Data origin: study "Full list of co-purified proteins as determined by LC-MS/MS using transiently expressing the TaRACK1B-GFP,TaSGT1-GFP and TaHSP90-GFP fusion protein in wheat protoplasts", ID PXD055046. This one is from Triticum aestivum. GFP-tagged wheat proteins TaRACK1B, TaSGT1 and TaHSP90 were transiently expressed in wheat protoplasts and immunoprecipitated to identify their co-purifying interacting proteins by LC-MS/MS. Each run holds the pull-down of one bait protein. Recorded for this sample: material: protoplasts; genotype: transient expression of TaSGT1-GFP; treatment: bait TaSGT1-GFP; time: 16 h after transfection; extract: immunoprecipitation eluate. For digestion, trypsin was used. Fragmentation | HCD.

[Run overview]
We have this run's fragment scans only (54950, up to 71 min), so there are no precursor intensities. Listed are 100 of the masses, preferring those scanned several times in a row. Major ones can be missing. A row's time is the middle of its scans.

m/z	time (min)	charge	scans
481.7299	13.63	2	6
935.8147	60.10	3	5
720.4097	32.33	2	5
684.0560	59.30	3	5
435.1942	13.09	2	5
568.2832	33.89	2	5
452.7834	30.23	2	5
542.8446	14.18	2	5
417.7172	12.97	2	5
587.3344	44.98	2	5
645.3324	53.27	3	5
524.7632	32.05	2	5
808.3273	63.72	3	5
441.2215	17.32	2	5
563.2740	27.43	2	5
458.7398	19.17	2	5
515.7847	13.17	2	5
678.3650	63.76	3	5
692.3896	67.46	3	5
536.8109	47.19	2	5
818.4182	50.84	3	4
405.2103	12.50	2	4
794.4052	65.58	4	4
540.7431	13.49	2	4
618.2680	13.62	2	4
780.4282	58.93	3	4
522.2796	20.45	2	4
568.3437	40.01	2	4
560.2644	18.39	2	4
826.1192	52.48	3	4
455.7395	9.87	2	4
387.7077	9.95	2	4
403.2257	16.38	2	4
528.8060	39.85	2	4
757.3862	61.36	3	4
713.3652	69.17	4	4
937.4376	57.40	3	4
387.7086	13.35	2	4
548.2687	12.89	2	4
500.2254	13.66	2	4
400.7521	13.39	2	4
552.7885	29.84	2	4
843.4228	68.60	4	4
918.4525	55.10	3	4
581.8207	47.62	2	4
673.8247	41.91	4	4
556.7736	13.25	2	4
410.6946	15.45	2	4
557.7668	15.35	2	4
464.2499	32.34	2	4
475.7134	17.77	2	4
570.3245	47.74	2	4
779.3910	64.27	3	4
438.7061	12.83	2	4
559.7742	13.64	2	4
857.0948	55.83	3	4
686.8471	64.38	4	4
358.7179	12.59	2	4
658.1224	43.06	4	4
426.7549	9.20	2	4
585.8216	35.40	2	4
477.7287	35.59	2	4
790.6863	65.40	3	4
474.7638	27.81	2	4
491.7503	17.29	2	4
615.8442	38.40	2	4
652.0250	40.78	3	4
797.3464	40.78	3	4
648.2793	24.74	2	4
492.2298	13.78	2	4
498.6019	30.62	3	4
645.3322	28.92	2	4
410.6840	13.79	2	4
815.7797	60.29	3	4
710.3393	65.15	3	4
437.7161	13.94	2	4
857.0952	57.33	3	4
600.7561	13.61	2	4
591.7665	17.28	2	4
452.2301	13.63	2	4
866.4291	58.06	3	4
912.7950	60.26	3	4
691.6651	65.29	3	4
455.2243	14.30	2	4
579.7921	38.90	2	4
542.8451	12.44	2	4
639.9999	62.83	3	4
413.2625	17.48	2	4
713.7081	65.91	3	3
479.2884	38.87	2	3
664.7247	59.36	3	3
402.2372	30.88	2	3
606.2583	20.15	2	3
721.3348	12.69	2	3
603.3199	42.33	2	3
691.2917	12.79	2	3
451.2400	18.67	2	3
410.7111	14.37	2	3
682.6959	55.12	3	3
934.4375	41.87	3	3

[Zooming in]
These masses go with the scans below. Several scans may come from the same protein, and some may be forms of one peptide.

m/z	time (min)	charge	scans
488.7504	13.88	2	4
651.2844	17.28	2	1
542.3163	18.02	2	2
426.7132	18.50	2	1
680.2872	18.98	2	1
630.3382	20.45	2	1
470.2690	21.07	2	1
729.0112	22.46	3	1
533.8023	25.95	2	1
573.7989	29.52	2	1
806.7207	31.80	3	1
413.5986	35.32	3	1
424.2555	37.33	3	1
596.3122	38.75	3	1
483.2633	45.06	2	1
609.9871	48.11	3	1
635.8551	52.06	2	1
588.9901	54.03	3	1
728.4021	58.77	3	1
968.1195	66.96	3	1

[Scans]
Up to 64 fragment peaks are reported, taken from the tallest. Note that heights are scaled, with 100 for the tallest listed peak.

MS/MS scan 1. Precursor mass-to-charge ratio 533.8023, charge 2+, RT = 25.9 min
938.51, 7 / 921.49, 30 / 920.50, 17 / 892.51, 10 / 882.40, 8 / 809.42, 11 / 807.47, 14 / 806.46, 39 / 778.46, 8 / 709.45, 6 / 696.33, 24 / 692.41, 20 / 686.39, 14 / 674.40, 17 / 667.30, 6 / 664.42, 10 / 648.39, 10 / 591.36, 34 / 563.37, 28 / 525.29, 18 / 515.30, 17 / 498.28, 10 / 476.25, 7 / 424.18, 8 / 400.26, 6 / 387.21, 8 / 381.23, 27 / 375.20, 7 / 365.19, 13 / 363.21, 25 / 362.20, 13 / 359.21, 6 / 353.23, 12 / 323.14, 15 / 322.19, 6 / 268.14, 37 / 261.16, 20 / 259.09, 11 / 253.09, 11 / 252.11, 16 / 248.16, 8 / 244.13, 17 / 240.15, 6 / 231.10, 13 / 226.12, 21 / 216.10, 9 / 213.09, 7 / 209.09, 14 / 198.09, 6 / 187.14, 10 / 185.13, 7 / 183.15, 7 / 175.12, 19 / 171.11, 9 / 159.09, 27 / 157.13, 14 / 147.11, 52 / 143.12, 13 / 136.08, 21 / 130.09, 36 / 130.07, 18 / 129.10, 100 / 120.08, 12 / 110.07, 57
Interpretation: [-17.0265]-QRIPLTNNK
Est. probability: 0.99
Lower-ranked matches: none close
Source protein: Uncharacterized protein (LOC123105504, W5FEV1)
Matched peaks:
129.10 y1-18
147.11 y1
806.46 b7
268.14 b2
130.09 y1-17
591.36 b5
563.37 a5
381.23 b3
261.16 y2
692.41 b6
525.29 p-17(2+)
674.40 b6-18
244.13 y2-17
920.50 b8
686.39 y6
353.23 a3
892.51 a8
664.42 a6
778.46 a7
375.20 y3
476.25 y4
240.15 a2

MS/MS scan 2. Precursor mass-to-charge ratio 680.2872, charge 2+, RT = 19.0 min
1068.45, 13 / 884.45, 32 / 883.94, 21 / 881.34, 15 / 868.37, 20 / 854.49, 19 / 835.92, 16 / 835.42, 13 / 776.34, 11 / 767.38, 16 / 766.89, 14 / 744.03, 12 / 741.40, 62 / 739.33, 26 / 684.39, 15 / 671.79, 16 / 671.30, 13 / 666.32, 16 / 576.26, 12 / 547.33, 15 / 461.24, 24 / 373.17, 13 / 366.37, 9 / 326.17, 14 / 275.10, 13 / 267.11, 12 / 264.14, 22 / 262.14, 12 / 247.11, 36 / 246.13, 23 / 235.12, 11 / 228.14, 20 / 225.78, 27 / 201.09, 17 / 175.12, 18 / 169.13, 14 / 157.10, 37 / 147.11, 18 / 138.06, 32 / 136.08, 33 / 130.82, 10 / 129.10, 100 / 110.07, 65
Interpretation: QYAEEYDAQDK
Est. probability: 0.98
Lower-ranked matches: none close
Source protein: Uncharacterized protein (LOC123105504, W5FEV1)
Matched peaks:
129.10 y1-18
136.08 imm Y
739.33 y6
461.24 y4
264.14 a2
868.37 y7
147.11 y1
881.34 b7-18
275.10 b2-17
1068.45 y9
373.17 y3-17
576.26 y5
262.14 y2

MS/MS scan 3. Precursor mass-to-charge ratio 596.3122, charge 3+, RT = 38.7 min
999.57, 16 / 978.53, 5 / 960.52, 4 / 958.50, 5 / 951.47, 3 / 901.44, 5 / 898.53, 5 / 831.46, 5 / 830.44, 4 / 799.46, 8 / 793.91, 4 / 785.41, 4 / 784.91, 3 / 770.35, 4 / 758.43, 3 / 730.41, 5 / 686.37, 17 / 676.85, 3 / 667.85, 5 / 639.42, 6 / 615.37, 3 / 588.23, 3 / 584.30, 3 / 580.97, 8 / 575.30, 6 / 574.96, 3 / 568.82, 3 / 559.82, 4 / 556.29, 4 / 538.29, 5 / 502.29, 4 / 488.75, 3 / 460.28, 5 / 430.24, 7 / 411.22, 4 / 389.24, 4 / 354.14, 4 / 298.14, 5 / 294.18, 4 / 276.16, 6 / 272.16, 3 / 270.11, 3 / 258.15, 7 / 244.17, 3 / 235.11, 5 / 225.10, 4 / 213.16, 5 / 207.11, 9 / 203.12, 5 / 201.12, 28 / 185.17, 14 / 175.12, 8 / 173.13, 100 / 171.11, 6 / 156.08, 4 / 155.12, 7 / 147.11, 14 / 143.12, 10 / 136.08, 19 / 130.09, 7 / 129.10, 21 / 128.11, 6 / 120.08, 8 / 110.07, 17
Interpretation: TVAYTN[+0.9840]HTVLPEALEK
Est. probability: 0.95
Lower-ranked matches: none close
Matched peaks:
173.13 a2
201.12 b2
129.10 y1-18
136.08 imm Y
686.37 y6
110.07 imm H
999.57 y9
185.17 int VL-28
147.11 y1
143.12 int VA-28
207.11 int AY-28
799.46 y7
258.15 y2-18
130.09 y1-17
171.11 int VA
276.16 y2
298.14 int PEA
460.28 y4
667.85 y12-18(2+)
235.11 int AY
898.53 y8
213.16 int VL
785.41 y14-18(2+) 13C
793.91 y14(2+)
770.35 b7-18
411.22 int LPEA
559.82 y10-18(2+)
354.14 int TN[+0.9840]H
389.24 y3
568.82 y10(2+)
784.91 y14-18(2+)
272.16 b3
676.85 y12(2+)
244.17 a3

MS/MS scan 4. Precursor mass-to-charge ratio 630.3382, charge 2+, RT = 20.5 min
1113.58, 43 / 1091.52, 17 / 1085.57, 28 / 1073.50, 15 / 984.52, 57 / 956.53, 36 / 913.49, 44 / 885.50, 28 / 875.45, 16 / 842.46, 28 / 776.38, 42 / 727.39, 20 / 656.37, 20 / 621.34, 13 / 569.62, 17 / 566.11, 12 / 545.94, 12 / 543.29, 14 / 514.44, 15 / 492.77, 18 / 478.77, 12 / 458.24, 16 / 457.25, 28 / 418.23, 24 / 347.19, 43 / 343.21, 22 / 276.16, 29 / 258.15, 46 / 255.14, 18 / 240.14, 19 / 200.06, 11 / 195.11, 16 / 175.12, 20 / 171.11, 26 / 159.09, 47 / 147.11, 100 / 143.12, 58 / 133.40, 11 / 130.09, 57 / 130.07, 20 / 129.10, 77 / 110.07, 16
Interpretation: KREELWAAEK
Est. probability: 0.90
Lower-ranked matches: none close
Source protein: Uncharacterized protein (LOC123105504, W5FEV1)
Matched peaks:
147.11 y1
129.10 y1-18
130.09 y1-17
984.52 b8
159.09 imm W
258.15 y2-18
913.49 b7
1113.58 b9
347.19 y3
276.16 y2
457.25 b7(2+)
1085.57 a9
885.50 a7
842.46 b6
418.23 y4
656.37 b5
492.77 b8(2+)
543.29 b4
621.34 p-18(2+)

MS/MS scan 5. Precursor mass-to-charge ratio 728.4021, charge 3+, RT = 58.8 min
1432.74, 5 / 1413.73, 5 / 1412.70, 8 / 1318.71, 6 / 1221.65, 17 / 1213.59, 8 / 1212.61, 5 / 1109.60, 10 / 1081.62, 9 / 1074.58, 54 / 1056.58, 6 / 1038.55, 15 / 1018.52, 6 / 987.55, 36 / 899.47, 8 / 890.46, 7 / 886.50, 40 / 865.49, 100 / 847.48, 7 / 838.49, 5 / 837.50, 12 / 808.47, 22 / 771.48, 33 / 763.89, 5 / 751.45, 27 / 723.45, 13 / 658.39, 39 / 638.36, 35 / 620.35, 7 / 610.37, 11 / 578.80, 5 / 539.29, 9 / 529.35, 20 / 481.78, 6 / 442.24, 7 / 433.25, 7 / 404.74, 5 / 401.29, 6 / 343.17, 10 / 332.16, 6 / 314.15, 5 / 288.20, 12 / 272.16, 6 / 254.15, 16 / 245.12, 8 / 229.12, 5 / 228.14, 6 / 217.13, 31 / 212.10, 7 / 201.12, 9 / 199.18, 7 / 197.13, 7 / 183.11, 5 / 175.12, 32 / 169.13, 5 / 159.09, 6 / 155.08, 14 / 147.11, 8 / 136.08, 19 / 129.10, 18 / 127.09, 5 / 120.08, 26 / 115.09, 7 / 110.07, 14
Interpretation: EGRPVVIGGPFSTDIEQIIR
Est. probability: 0.99
Lower-ranked matches: none close
Source protein: Mur ligase central domain-containing protein (A0A3B6LFS2)
Matched peaks:
865.49 b9
1074.58 y9
886.50 y7
658.39 y5
987.55 y8
638.36 b6
771.48 y6
175.12 y1
751.45 b7
120.08 imm F
808.47 b8
529.35 y4
1221.65 y10
155.08 int GP
723.45 a7
837.50 a9
288.20 y2
610.37 a6
343.17 b3
201.12 int DI-28
539.29 b5
433.25 b9(2+)
212.10 b4-17(2+)
197.13 int PV
620.35 b6-18
847.48 b9-18
1318.71 y11
332.16 int PFS
401.29 y3
481.78 b10(2+)
228.14 int IGG
1056.58 y9-18
229.12 int DI
404.74 b8(2+)
169.13 int PV-28
127.09 int GP-28
314.15 int PFS-18
1432.74 y13

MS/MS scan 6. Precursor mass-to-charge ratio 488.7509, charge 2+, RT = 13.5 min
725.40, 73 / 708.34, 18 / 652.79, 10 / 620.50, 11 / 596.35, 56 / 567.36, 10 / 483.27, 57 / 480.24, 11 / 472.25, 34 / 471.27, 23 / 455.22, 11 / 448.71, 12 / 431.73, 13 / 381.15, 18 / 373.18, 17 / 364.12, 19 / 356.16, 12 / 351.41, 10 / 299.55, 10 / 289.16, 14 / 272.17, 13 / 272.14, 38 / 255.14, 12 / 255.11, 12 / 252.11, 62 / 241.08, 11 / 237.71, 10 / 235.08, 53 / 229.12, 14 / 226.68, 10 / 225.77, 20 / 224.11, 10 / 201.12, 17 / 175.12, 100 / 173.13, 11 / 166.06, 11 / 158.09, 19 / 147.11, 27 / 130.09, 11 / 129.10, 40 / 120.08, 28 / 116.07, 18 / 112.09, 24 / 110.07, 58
Interpretation: NHELPNPR
Est. probability: 0.99
Lower-ranked matches: none close
Source protein: Proteasome subunit beta (CFC21_006107, A0A9R1DB26)
Matched peaks:
175.12 y1
725.40 y6
252.11 b2
110.07 imm H
483.27 y4
596.35 y5
235.08 b2-17
112.09 imm R-17
158.09 y1-17
364.12 b3-17
381.15 b3
431.73 y7(2+)
272.17 y2
255.14 y2-17
480.24 p-17(2+)
224.11 a2

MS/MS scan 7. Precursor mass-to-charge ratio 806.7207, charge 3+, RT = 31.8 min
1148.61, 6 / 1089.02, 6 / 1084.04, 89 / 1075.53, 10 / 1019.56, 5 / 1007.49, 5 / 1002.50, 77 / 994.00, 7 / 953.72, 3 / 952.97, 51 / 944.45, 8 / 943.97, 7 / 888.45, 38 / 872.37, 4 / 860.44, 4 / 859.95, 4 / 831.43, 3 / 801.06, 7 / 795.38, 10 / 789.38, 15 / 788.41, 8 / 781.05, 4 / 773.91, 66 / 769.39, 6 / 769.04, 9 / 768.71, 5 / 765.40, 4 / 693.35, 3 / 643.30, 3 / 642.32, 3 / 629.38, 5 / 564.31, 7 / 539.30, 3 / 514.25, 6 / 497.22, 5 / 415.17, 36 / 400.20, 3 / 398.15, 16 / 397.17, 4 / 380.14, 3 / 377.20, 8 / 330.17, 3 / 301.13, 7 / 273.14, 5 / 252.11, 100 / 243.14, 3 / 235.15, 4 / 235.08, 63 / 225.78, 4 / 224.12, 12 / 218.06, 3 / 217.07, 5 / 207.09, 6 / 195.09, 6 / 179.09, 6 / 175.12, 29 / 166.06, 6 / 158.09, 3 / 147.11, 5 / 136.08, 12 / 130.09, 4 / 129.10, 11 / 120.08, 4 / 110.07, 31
Interpretation: NHYVEGGDAGNRENYINQLVR
Est. probability: 0.99
Lower-ranked matches: none close
Source protein: Uncharacterized protein (LOC123105504, W5FEV1)
Matched peaks:
252.11 b2
1084.04 y19(2+)
1002.50 y18(2+)
773.91 y13(2+)
235.08 b2-17
952.97 y17(2+)
888.45 y16(2+)
415.17 b3
110.07 imm H
175.12 y1
398.15 b3-17
224.12 a2
136.08 imm Y
1075.53 y19-17(2+)
769.04 y20(3+) 13C
944.45 y17-17(2+)
301.13 int HY
801.06 p-17(3+)
994.00 y18-17(2+)
943.97 y17-18(2+)
514.25 b4
1148.61 y9
629.38 y5
1019.56 y8
768.71 y20(3+)
497.22 b4-17
273.14 int HY-28
765.40 y13-17(2+)
397.17 b3-18
872.37 b8
400.20 int HYV
831.43 y14(2+)
158.09 y1-17

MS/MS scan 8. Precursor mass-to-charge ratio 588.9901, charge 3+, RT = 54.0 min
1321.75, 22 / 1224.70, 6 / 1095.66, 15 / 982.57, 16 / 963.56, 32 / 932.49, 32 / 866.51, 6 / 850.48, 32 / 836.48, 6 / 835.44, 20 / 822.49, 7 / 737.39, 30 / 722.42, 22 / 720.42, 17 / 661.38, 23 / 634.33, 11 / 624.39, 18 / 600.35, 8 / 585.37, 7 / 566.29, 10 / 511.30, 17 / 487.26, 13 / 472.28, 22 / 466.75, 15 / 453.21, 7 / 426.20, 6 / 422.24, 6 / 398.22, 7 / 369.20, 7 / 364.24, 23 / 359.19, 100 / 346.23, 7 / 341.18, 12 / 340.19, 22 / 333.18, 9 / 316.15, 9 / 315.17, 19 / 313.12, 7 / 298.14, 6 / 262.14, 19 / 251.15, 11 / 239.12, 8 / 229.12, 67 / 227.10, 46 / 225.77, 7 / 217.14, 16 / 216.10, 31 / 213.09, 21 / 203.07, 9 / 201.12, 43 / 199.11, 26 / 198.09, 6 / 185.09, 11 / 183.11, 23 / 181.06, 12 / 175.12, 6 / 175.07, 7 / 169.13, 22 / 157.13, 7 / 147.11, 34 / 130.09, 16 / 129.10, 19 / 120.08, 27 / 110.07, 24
Interpretation: unknown

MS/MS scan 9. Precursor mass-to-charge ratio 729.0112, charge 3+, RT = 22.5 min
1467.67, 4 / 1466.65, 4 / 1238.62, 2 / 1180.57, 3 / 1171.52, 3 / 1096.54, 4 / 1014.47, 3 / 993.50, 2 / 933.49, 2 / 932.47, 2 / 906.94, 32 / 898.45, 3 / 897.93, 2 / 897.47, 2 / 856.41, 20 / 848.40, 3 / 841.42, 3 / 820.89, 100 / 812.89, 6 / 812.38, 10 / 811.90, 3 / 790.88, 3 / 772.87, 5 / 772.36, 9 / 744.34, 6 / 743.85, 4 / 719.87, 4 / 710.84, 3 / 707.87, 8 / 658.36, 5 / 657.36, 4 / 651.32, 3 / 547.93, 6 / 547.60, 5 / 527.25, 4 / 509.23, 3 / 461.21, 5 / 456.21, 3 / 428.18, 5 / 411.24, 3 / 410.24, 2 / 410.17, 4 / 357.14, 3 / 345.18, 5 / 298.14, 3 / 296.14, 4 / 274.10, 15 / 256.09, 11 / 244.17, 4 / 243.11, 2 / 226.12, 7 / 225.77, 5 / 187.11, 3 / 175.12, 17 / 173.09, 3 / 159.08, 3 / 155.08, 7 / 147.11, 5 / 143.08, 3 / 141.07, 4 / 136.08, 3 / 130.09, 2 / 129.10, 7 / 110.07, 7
Interpretation: ASDVTAPGGGALSGGSRPGEGGGDR
Est. probability: 0.90
Lower-ranked matches: none close
Source protein: Cold shock domain protein 3 (WCSP3, Q75QN8)
Matched peaks:
820.89 y19(2+)
906.94 y21(2+)
856.41 y20(2+)
175.12 y1
274.10 b3
256.09 b3-18
812.38 y19-17(2+)
226.12 int APG
155.08 int PG
461.21 y5
527.25 b6-18
743.85 y17(2+)
141.07 b2-18
651.32 y14(2+)
1171.52 y13-17
1180.57 b15-18
159.08 b2
456.21 b5-18
173.09 int TA
243.11 int GGGA
897.93 y21-18(2+)

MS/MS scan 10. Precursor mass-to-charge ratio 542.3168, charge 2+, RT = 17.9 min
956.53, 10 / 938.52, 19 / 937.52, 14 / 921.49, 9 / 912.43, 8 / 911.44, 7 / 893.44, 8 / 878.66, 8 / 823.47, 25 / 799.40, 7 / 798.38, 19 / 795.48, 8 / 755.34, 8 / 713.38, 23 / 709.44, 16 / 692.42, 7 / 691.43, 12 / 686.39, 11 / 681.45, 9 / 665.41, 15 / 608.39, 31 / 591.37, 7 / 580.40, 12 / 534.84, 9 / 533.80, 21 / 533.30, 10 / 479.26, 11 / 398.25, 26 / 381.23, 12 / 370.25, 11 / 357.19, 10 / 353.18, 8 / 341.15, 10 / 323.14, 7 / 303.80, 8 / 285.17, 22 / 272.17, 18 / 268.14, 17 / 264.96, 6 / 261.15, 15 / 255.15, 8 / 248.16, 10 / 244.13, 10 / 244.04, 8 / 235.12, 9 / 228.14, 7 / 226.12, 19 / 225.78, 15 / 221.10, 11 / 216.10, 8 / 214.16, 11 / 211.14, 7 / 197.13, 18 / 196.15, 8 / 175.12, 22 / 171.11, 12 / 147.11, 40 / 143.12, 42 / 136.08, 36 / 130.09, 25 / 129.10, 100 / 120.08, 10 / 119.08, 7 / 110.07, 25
Compared with scan 1, this peptide measures about 17.03 Da heavier. Shared peaks include that scan's y1, y2 and y6. Shifted by that mass: that scan's b2 to 285.17, b3 to 398.25, b5 to 608.39, b6 to 709.44, b7 to 823.47.
Interpretation: QRIPLTNNK
Est. probability: 0.99
Lower-ranked matches: none close
Source protein: Uncharacterized protein (LOC123105504, W5FEV1)
Matched peaks:
129.10 y1-18
147.11 y1
608.39 b5
398.25 b3
130.09 y1-17
823.47 b7
285.17 b2
533.80 p-17(2+)
268.14 b2-17
709.44 b6
261.15 y2
937.52 b8
381.23 b3-17
580.40 a5
691.43 b6-18
370.25 a3
686.39 y6
248.16 b4(2+)
357.19 y3-18
244.13 y2-17
795.48 a7
692.42 b6-17
591.37 b5-17

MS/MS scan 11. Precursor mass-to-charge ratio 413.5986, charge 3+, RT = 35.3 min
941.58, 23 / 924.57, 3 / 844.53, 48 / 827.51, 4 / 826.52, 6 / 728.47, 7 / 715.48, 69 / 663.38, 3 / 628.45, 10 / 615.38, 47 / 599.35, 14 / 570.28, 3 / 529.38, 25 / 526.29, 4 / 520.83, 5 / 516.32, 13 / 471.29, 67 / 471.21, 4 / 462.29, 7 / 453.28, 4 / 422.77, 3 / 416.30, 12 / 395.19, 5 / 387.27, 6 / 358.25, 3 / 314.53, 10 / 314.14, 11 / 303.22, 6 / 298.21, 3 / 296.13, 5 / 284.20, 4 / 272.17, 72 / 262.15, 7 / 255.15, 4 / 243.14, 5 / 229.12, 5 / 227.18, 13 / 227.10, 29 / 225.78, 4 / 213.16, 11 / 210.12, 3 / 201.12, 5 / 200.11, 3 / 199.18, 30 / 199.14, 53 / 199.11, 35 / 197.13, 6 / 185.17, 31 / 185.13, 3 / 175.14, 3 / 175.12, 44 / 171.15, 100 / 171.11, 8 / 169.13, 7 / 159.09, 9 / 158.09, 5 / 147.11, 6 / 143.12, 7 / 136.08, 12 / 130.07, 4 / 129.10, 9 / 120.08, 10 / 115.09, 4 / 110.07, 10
Interpretation: VVVPESVLLKR
Est. probability: 0.99
Lower-ranked matches: none close
Source protein: Uncharacterized protein (LOC123105504, W5FEV1)
Matched peaks:
171.15 a2
715.48 y6
471.29 y8(2+)
199.14 b2
844.53 y7
175.12 y1
199.11 int PE-28
185.17 int VL-28
199.18 int LL-28
227.10 int PE
529.38 y4
941.58 y8
227.18 int LL
416.30 y3
213.16 int VL
314.14 int PES
628.45 y5
314.53 y8(3+)
462.29 y8-18(2+)
169.13 int VP-28
303.22 y2
197.13 int VP
826.52 y7-18
296.13 int PES-18
158.09 y1-17
520.83 y9(2+)
526.29 int PESVL
358.25 y6(2+)
298.21 b3
422.77 y7(2+)
200.11 int PE-28 13C

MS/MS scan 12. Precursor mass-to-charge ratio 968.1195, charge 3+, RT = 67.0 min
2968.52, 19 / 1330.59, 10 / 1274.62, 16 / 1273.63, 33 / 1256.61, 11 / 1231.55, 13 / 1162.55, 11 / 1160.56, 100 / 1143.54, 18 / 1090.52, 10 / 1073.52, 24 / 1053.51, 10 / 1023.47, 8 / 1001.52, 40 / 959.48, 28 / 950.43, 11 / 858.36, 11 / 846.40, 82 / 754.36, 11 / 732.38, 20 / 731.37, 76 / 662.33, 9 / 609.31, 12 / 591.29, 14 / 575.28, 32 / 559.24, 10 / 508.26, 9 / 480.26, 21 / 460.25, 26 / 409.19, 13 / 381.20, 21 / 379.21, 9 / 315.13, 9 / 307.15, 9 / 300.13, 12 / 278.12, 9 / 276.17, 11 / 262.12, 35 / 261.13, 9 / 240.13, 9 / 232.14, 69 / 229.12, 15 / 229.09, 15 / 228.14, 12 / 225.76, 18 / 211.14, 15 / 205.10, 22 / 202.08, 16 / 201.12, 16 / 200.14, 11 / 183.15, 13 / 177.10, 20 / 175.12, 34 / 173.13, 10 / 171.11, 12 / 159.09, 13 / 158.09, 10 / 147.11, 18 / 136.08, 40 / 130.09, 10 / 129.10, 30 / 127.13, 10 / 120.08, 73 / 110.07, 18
Interpretation: GFGFVTYGSADEVNNAISNLDGVDLDGR
Est. probability: 0.99
Lower-ranked matches: none close
Source protein: RRM domain-containing protein (CFC21_028612, A0A9R1EQF7)
Matched peaks:
1160.56 y11
846.40 y8
731.37 y7
120.08 imm F
232.14 y2
136.08 imm Y
262.12 b3
175.12 y1
1273.63 y12
575.28 y5
959.48 y9
460.25 y4
1073.52 y10
205.10 b2
381.20 a4
480.26 a5
177.10 a2
1143.54 y11-17
201.12 int VT
202.08 int SN
229.12 int EV
229.09 int NN
591.29 b6-18
1231.55 b12
409.19 b4
609.31 b6
228.14 int NL
300.13 int NNA
1256.61 y12-17
754.36 b7-18
200.14 int NL-28
1330.59 b13
158.09 y1-17
173.13 int VT-28
508.26 b5

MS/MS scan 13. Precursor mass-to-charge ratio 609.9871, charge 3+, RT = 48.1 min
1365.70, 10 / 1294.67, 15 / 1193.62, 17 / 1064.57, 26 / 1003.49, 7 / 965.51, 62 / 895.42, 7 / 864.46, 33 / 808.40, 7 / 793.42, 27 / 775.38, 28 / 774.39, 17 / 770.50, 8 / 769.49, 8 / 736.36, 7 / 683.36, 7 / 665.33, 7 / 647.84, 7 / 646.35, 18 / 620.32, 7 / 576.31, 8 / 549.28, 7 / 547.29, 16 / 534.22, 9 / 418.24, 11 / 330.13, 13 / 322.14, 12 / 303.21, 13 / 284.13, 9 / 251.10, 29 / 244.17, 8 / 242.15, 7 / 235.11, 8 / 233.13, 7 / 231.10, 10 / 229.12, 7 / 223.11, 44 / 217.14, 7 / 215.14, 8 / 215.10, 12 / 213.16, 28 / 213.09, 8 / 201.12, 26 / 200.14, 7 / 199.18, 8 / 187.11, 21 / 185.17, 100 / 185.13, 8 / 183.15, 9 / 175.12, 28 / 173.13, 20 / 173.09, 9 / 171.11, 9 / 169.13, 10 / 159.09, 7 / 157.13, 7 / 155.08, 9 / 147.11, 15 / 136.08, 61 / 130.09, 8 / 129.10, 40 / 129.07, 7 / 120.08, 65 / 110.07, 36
Interpretation: LVSYATEVTAFVEDRK
Est. probability: 0.99
Lower-ranked matches: none close
Source protein: DUF538 domain-containing protein (LOC123066936, A0A9R1FRC4)
Matched peaks:
185.17 a2
120.08 imm F
965.51 y8
136.08 imm Y
223.11 int SY-28
129.10 y1-18
864.46 y7
251.10 int SY
213.16 b2
793.42 y6
1064.57 y9
201.12 int VT
187.11 int VS
173.13 int VT-28
646.35 y5
1193.62 y10
547.29 y4
147.11 y1
1294.67 y11
303.21 y2
322.14 int SYA
418.24 y3
1365.70 y12
231.10 int TE
155.08 int AT-18
173.09 int AT
130.09 y1-17
235.11 int YA
213.09 int TE-18
683.36 y12(2+)
229.12 int EV
808.40 y14(2+)
647.84 y11(2+)

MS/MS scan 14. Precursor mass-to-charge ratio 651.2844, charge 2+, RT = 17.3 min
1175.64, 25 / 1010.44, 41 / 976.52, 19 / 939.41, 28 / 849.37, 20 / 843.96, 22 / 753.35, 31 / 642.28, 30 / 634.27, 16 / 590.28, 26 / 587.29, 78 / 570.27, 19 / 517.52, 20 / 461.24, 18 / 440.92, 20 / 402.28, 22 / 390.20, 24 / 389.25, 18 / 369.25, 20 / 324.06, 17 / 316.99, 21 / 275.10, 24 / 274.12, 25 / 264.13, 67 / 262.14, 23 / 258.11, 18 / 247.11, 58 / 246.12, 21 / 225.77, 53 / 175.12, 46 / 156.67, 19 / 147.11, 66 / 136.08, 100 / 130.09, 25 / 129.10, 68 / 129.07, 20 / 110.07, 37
Interpretation: QYAGEYEAQDK
Est. probability: 0.99
Lower-ranked matches: none close
Source protein: a variant or close relative of Uncharacterized protein (LOC123105504, W5FEV1)
Matched peaks:
136.08 imm Y
129.10 y1-18
264.13 a2
147.11 y1
1010.44 y9
753.35 y6
642.28 p-18(2+)
939.41 y8
590.28 y5
130.09 y1-17
274.12 b2-18
390.20 y3
275.10 b2-17
262.14 y2
129.07 int AG
461.24 y4
258.11 int AGE

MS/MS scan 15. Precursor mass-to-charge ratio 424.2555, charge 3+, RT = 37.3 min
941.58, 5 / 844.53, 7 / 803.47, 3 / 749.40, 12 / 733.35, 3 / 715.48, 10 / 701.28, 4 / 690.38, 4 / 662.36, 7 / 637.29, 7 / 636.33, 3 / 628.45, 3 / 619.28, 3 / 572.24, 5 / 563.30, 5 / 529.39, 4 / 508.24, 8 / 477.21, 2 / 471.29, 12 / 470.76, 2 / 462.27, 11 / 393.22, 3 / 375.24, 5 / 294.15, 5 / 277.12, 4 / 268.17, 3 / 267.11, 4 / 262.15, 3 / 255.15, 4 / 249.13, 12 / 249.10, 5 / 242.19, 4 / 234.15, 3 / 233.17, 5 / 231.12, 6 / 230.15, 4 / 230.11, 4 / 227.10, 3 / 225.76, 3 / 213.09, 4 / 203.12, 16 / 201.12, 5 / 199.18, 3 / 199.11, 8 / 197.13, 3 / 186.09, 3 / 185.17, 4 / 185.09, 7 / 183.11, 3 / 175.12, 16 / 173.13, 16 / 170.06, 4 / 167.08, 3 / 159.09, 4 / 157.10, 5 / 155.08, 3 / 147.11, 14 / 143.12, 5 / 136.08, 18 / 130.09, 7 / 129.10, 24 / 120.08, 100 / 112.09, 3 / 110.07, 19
Interpretation: MVVPESVLLKR
Est. probability: 0.99
Lower-ranked matches: none close
Source protein: a variant or close relative of Uncharacterized protein (LOC123105504, W5FEV1)
Matched peaks:
203.12 a2
175.12 y1
471.29 y8(2+)
715.48 y6
844.53 y7
231.12 b2
941.58 y8
529.39 y4
628.45 y5
112.09 imm R-17

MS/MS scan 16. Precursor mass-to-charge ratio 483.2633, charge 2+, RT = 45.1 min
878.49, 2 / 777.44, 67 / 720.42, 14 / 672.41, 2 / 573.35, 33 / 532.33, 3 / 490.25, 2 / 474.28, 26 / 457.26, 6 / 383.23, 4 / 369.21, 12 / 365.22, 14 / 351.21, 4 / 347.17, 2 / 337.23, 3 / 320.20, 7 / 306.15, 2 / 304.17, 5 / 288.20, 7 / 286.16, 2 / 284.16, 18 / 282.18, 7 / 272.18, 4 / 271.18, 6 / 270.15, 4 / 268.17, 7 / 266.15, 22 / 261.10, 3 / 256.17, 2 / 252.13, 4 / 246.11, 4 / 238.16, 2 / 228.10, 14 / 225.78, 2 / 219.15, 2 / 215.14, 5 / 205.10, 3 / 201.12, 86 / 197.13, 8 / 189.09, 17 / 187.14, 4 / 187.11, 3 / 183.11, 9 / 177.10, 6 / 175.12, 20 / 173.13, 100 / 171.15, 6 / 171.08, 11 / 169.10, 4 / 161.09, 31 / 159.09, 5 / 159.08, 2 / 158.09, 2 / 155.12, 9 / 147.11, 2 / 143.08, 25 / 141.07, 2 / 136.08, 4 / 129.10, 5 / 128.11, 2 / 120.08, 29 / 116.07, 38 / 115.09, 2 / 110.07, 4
Interpretation: STGFVWLR
Est. probability: 0.99
Lower-ranked matches: none close
Source protein: DUF538 domain-containing protein (LOC123066936, A0A9R1FRC4)
Matched peaks:
777.44 y6
573.35 y4
161.09 a2
120.08 imm F
474.28 y3
175.12 y1
189.09 b2
720.42 y5
228.10 b3-18
171.08 b2-18
288.20 y2
271.18 y2-17
457.26 y3-17
159.09 imm W
304.17 int GFV
246.11 b3
158.09 y1-17
490.25 int GFVW
878.49 y7
306.15 int TGF

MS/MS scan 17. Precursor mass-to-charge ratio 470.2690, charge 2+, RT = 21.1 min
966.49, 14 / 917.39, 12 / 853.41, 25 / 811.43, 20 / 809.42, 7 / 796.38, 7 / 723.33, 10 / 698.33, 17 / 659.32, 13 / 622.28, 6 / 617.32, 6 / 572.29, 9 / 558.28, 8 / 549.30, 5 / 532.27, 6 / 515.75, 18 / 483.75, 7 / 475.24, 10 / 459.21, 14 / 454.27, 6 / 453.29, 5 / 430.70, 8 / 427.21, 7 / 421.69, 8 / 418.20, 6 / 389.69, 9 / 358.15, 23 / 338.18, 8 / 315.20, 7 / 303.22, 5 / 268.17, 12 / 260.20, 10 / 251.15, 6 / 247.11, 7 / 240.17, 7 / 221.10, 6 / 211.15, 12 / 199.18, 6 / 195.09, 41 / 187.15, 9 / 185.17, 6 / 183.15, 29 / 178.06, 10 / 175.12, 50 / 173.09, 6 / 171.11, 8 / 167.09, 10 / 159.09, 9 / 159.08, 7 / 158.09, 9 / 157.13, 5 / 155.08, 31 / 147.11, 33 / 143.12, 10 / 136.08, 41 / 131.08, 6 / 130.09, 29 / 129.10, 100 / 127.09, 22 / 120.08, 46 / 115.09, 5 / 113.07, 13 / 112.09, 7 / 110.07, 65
Interpretation: KEYKMIK
Est. probability: 0.65
Lower-ranked matches: other [0.35]
Source protein: Myb/SANT-like domain-containing protein (A0A3B5Z0B7), if the peptide is right
Matched peaks:
129.10 y1-18
136.08 imm Y
147.11 y1
130.09 y1-17
811.43 y6
260.20 y2
532.27 b4-17
549.30 b4

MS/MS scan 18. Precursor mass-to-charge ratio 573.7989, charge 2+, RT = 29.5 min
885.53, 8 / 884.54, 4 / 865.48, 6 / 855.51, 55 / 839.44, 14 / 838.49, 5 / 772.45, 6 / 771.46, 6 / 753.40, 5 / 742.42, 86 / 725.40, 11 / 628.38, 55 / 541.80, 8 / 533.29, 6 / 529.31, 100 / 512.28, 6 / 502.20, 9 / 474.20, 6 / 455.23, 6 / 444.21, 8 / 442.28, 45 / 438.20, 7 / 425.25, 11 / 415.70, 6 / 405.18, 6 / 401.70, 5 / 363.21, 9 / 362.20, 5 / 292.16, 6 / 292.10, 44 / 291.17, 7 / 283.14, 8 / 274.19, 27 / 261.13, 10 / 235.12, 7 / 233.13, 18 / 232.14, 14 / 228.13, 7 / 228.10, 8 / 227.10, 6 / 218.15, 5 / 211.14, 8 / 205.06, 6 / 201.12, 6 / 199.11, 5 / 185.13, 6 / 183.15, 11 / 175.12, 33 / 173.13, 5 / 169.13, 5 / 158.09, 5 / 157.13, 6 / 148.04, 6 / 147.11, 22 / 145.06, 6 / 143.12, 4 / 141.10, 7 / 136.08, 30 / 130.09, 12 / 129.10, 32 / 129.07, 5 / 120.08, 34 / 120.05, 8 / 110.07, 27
Interpretation: SGM[+15.9949]LNVSPIGR
Est. probability: 0.95
Lower-ranked matches: none close
Source protein: Phosphomannomutase (PMM, Q1W374)
Matched peaks:
529.31 y5
742.42 y7
628.38 y6
855.51 y8
442.28 y4
292.10 b3
175.12 y1
232.14 y2
425.25 y4-17
725.40 y7-17
183.15 int PI-28
261.13 int M[+15.9949]L
502.20 b5-17
228.10 b3-64
211.14 int PI
541.80 p-64(2+)
405.18 b4
145.06 b2
205.06 int GM[+15.9949]
512.28 y5-17
455.23 b5-64
158.09 y1-17

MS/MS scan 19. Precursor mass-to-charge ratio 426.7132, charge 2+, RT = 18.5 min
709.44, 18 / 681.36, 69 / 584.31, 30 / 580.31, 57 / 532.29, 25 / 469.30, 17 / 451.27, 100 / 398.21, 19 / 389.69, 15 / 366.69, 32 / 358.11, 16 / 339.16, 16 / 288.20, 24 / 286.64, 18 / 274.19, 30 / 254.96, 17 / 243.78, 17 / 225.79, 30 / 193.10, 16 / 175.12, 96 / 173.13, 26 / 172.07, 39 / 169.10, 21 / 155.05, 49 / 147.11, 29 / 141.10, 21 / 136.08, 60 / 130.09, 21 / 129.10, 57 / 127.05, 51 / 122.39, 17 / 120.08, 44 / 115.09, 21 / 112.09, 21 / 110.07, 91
Interpretation: GNTEYLR
Est. probability: 0.99
Lower-ranked matches: none close
Source protein: Proteasome subunit beta (CFC21_006107, A0A9R1DB26)
Matched peaks:
451.27 y3
175.12 y1
681.36 y5
136.08 imm Y
580.31 y4
155.05 b2-17
172.07 b2
288.20 y2
112.09 imm R-17
389.69 y6-17(2+)

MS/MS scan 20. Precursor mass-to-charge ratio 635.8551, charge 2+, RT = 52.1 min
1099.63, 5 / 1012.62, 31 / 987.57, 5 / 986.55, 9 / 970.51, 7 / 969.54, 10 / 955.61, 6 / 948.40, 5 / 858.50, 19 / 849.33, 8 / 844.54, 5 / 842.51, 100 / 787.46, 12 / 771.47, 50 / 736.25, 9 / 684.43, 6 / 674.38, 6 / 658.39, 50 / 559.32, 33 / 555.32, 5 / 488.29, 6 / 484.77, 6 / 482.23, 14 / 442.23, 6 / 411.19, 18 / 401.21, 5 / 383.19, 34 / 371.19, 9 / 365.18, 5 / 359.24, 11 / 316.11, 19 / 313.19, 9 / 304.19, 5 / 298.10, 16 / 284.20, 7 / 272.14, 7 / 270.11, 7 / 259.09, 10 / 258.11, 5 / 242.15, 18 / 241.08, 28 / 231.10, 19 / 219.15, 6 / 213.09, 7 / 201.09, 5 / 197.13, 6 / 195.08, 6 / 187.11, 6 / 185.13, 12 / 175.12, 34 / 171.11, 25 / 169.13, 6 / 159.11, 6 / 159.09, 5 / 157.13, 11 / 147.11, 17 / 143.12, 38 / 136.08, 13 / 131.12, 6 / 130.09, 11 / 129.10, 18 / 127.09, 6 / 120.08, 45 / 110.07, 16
Interpretation: EEGIALVAEAIR
Est. probability: 0.99
Lower-ranked matches: none close
Source protein: Proteasome subunit beta (CFC21_006107, A0A9R1DB26)
Matched peaks:
842.51 y8
771.47 y7
658.39 y6
143.12 int GI-28
175.12 y1
559.32 y5
1012.62 y10
241.08 b2-18
171.11 int GI
316.11 b3
231.10 a2
411.19 b4-18
242.15 int GIA
298.10 b3-18
482.23 b5-18
185.13 int IA
157.13 int IA-28
359.24 y3
259.09 b2
371.19 int EGIA
284.20 int ALV
488.29 y4
955.61 y9
201.09 int AE

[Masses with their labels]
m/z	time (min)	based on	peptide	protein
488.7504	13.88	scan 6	NHELPNPR	Proteasome subunit beta (A0A9R1DB26)
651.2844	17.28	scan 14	QYAGEYEAQDK	a variant or close relative of Uncharacterized protein (W5FEV1)
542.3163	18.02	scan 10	QRIPLTNNK	Uncharacterized protein (W5FEV1)
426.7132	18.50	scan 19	GNTEYLR	Proteasome subunit beta (A0A9R1DB26)
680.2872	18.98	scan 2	QYAEEYDAQDK	Uncharacterized protein (W5FEV1)
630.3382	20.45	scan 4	KREELWAAEK	Uncharacterized protein (W5FEV1)
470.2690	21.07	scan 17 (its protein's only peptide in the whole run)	KEYKMIK (uncertain)	Myb/SANT-like domain-containing protein (A0A3B5Z0B7), if the peptide is right (rests on one peptide)
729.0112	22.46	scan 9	ASDVTAPGGGALSGGSRPGEGGGDR	WCSP3
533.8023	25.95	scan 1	[-17.0265]-QRIPLTNNK	Uncharacterized protein (W5FEV1)
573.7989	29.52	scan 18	SGM[+15.9949]LNVSPIGR	PMM
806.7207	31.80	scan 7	NHYVEGGDAGNRENYINQLVR	Uncharacterized protein (W5FEV1)
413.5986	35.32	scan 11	VVVPESVLLKR	Uncharacterized protein (W5FEV1)
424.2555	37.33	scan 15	MVVPESVLLKR	a variant or close relative of Uncharacterized protein (W5FEV1)
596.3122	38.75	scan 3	TVAYTN[+0.9840]HTVLPEALEK	-
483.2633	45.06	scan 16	STGFVWLR	DUF538 domain-containing protein (A0A9R1FRC4)
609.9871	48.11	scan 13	LVSYATEVTAFVEDRK	DUF538 domain-containing protein (A0A9R1FRC4)
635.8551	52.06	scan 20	EEGIALVAEAIR	Proteasome subunit beta (A0A9R1DB26)
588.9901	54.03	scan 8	unassigned	-
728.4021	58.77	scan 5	EGRPVVIGGPFSTDIEQIIR	Mur ligase central domain-containing protein (A0A3B6LFS2)
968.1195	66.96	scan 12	GFGFVTYGSADEVNNAISNLDGVDLDGR	RRM domain-containing protein (A0A9R1EQF7)

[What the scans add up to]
- Scans 1, 2, 4, 7, 10, 11, 14 and 15: 7 peptides of Uncharacterized protein (LOC123105504, W5FEV1) or of its close relatives.
- Scans 6, 19 and 20: 3 peptides of Proteasome subunit beta (CFC21_006107, A0A9R1DB26). These scans cover residues 187-198 and 219-233 of its 272 residues.
- Scans 13 and 16: 2 peptides of DUF538 domain-containing protein (LOC123066936, A0A9R1FRC4). These scans cover residues 53-60 and 75-90 of its 150 residues.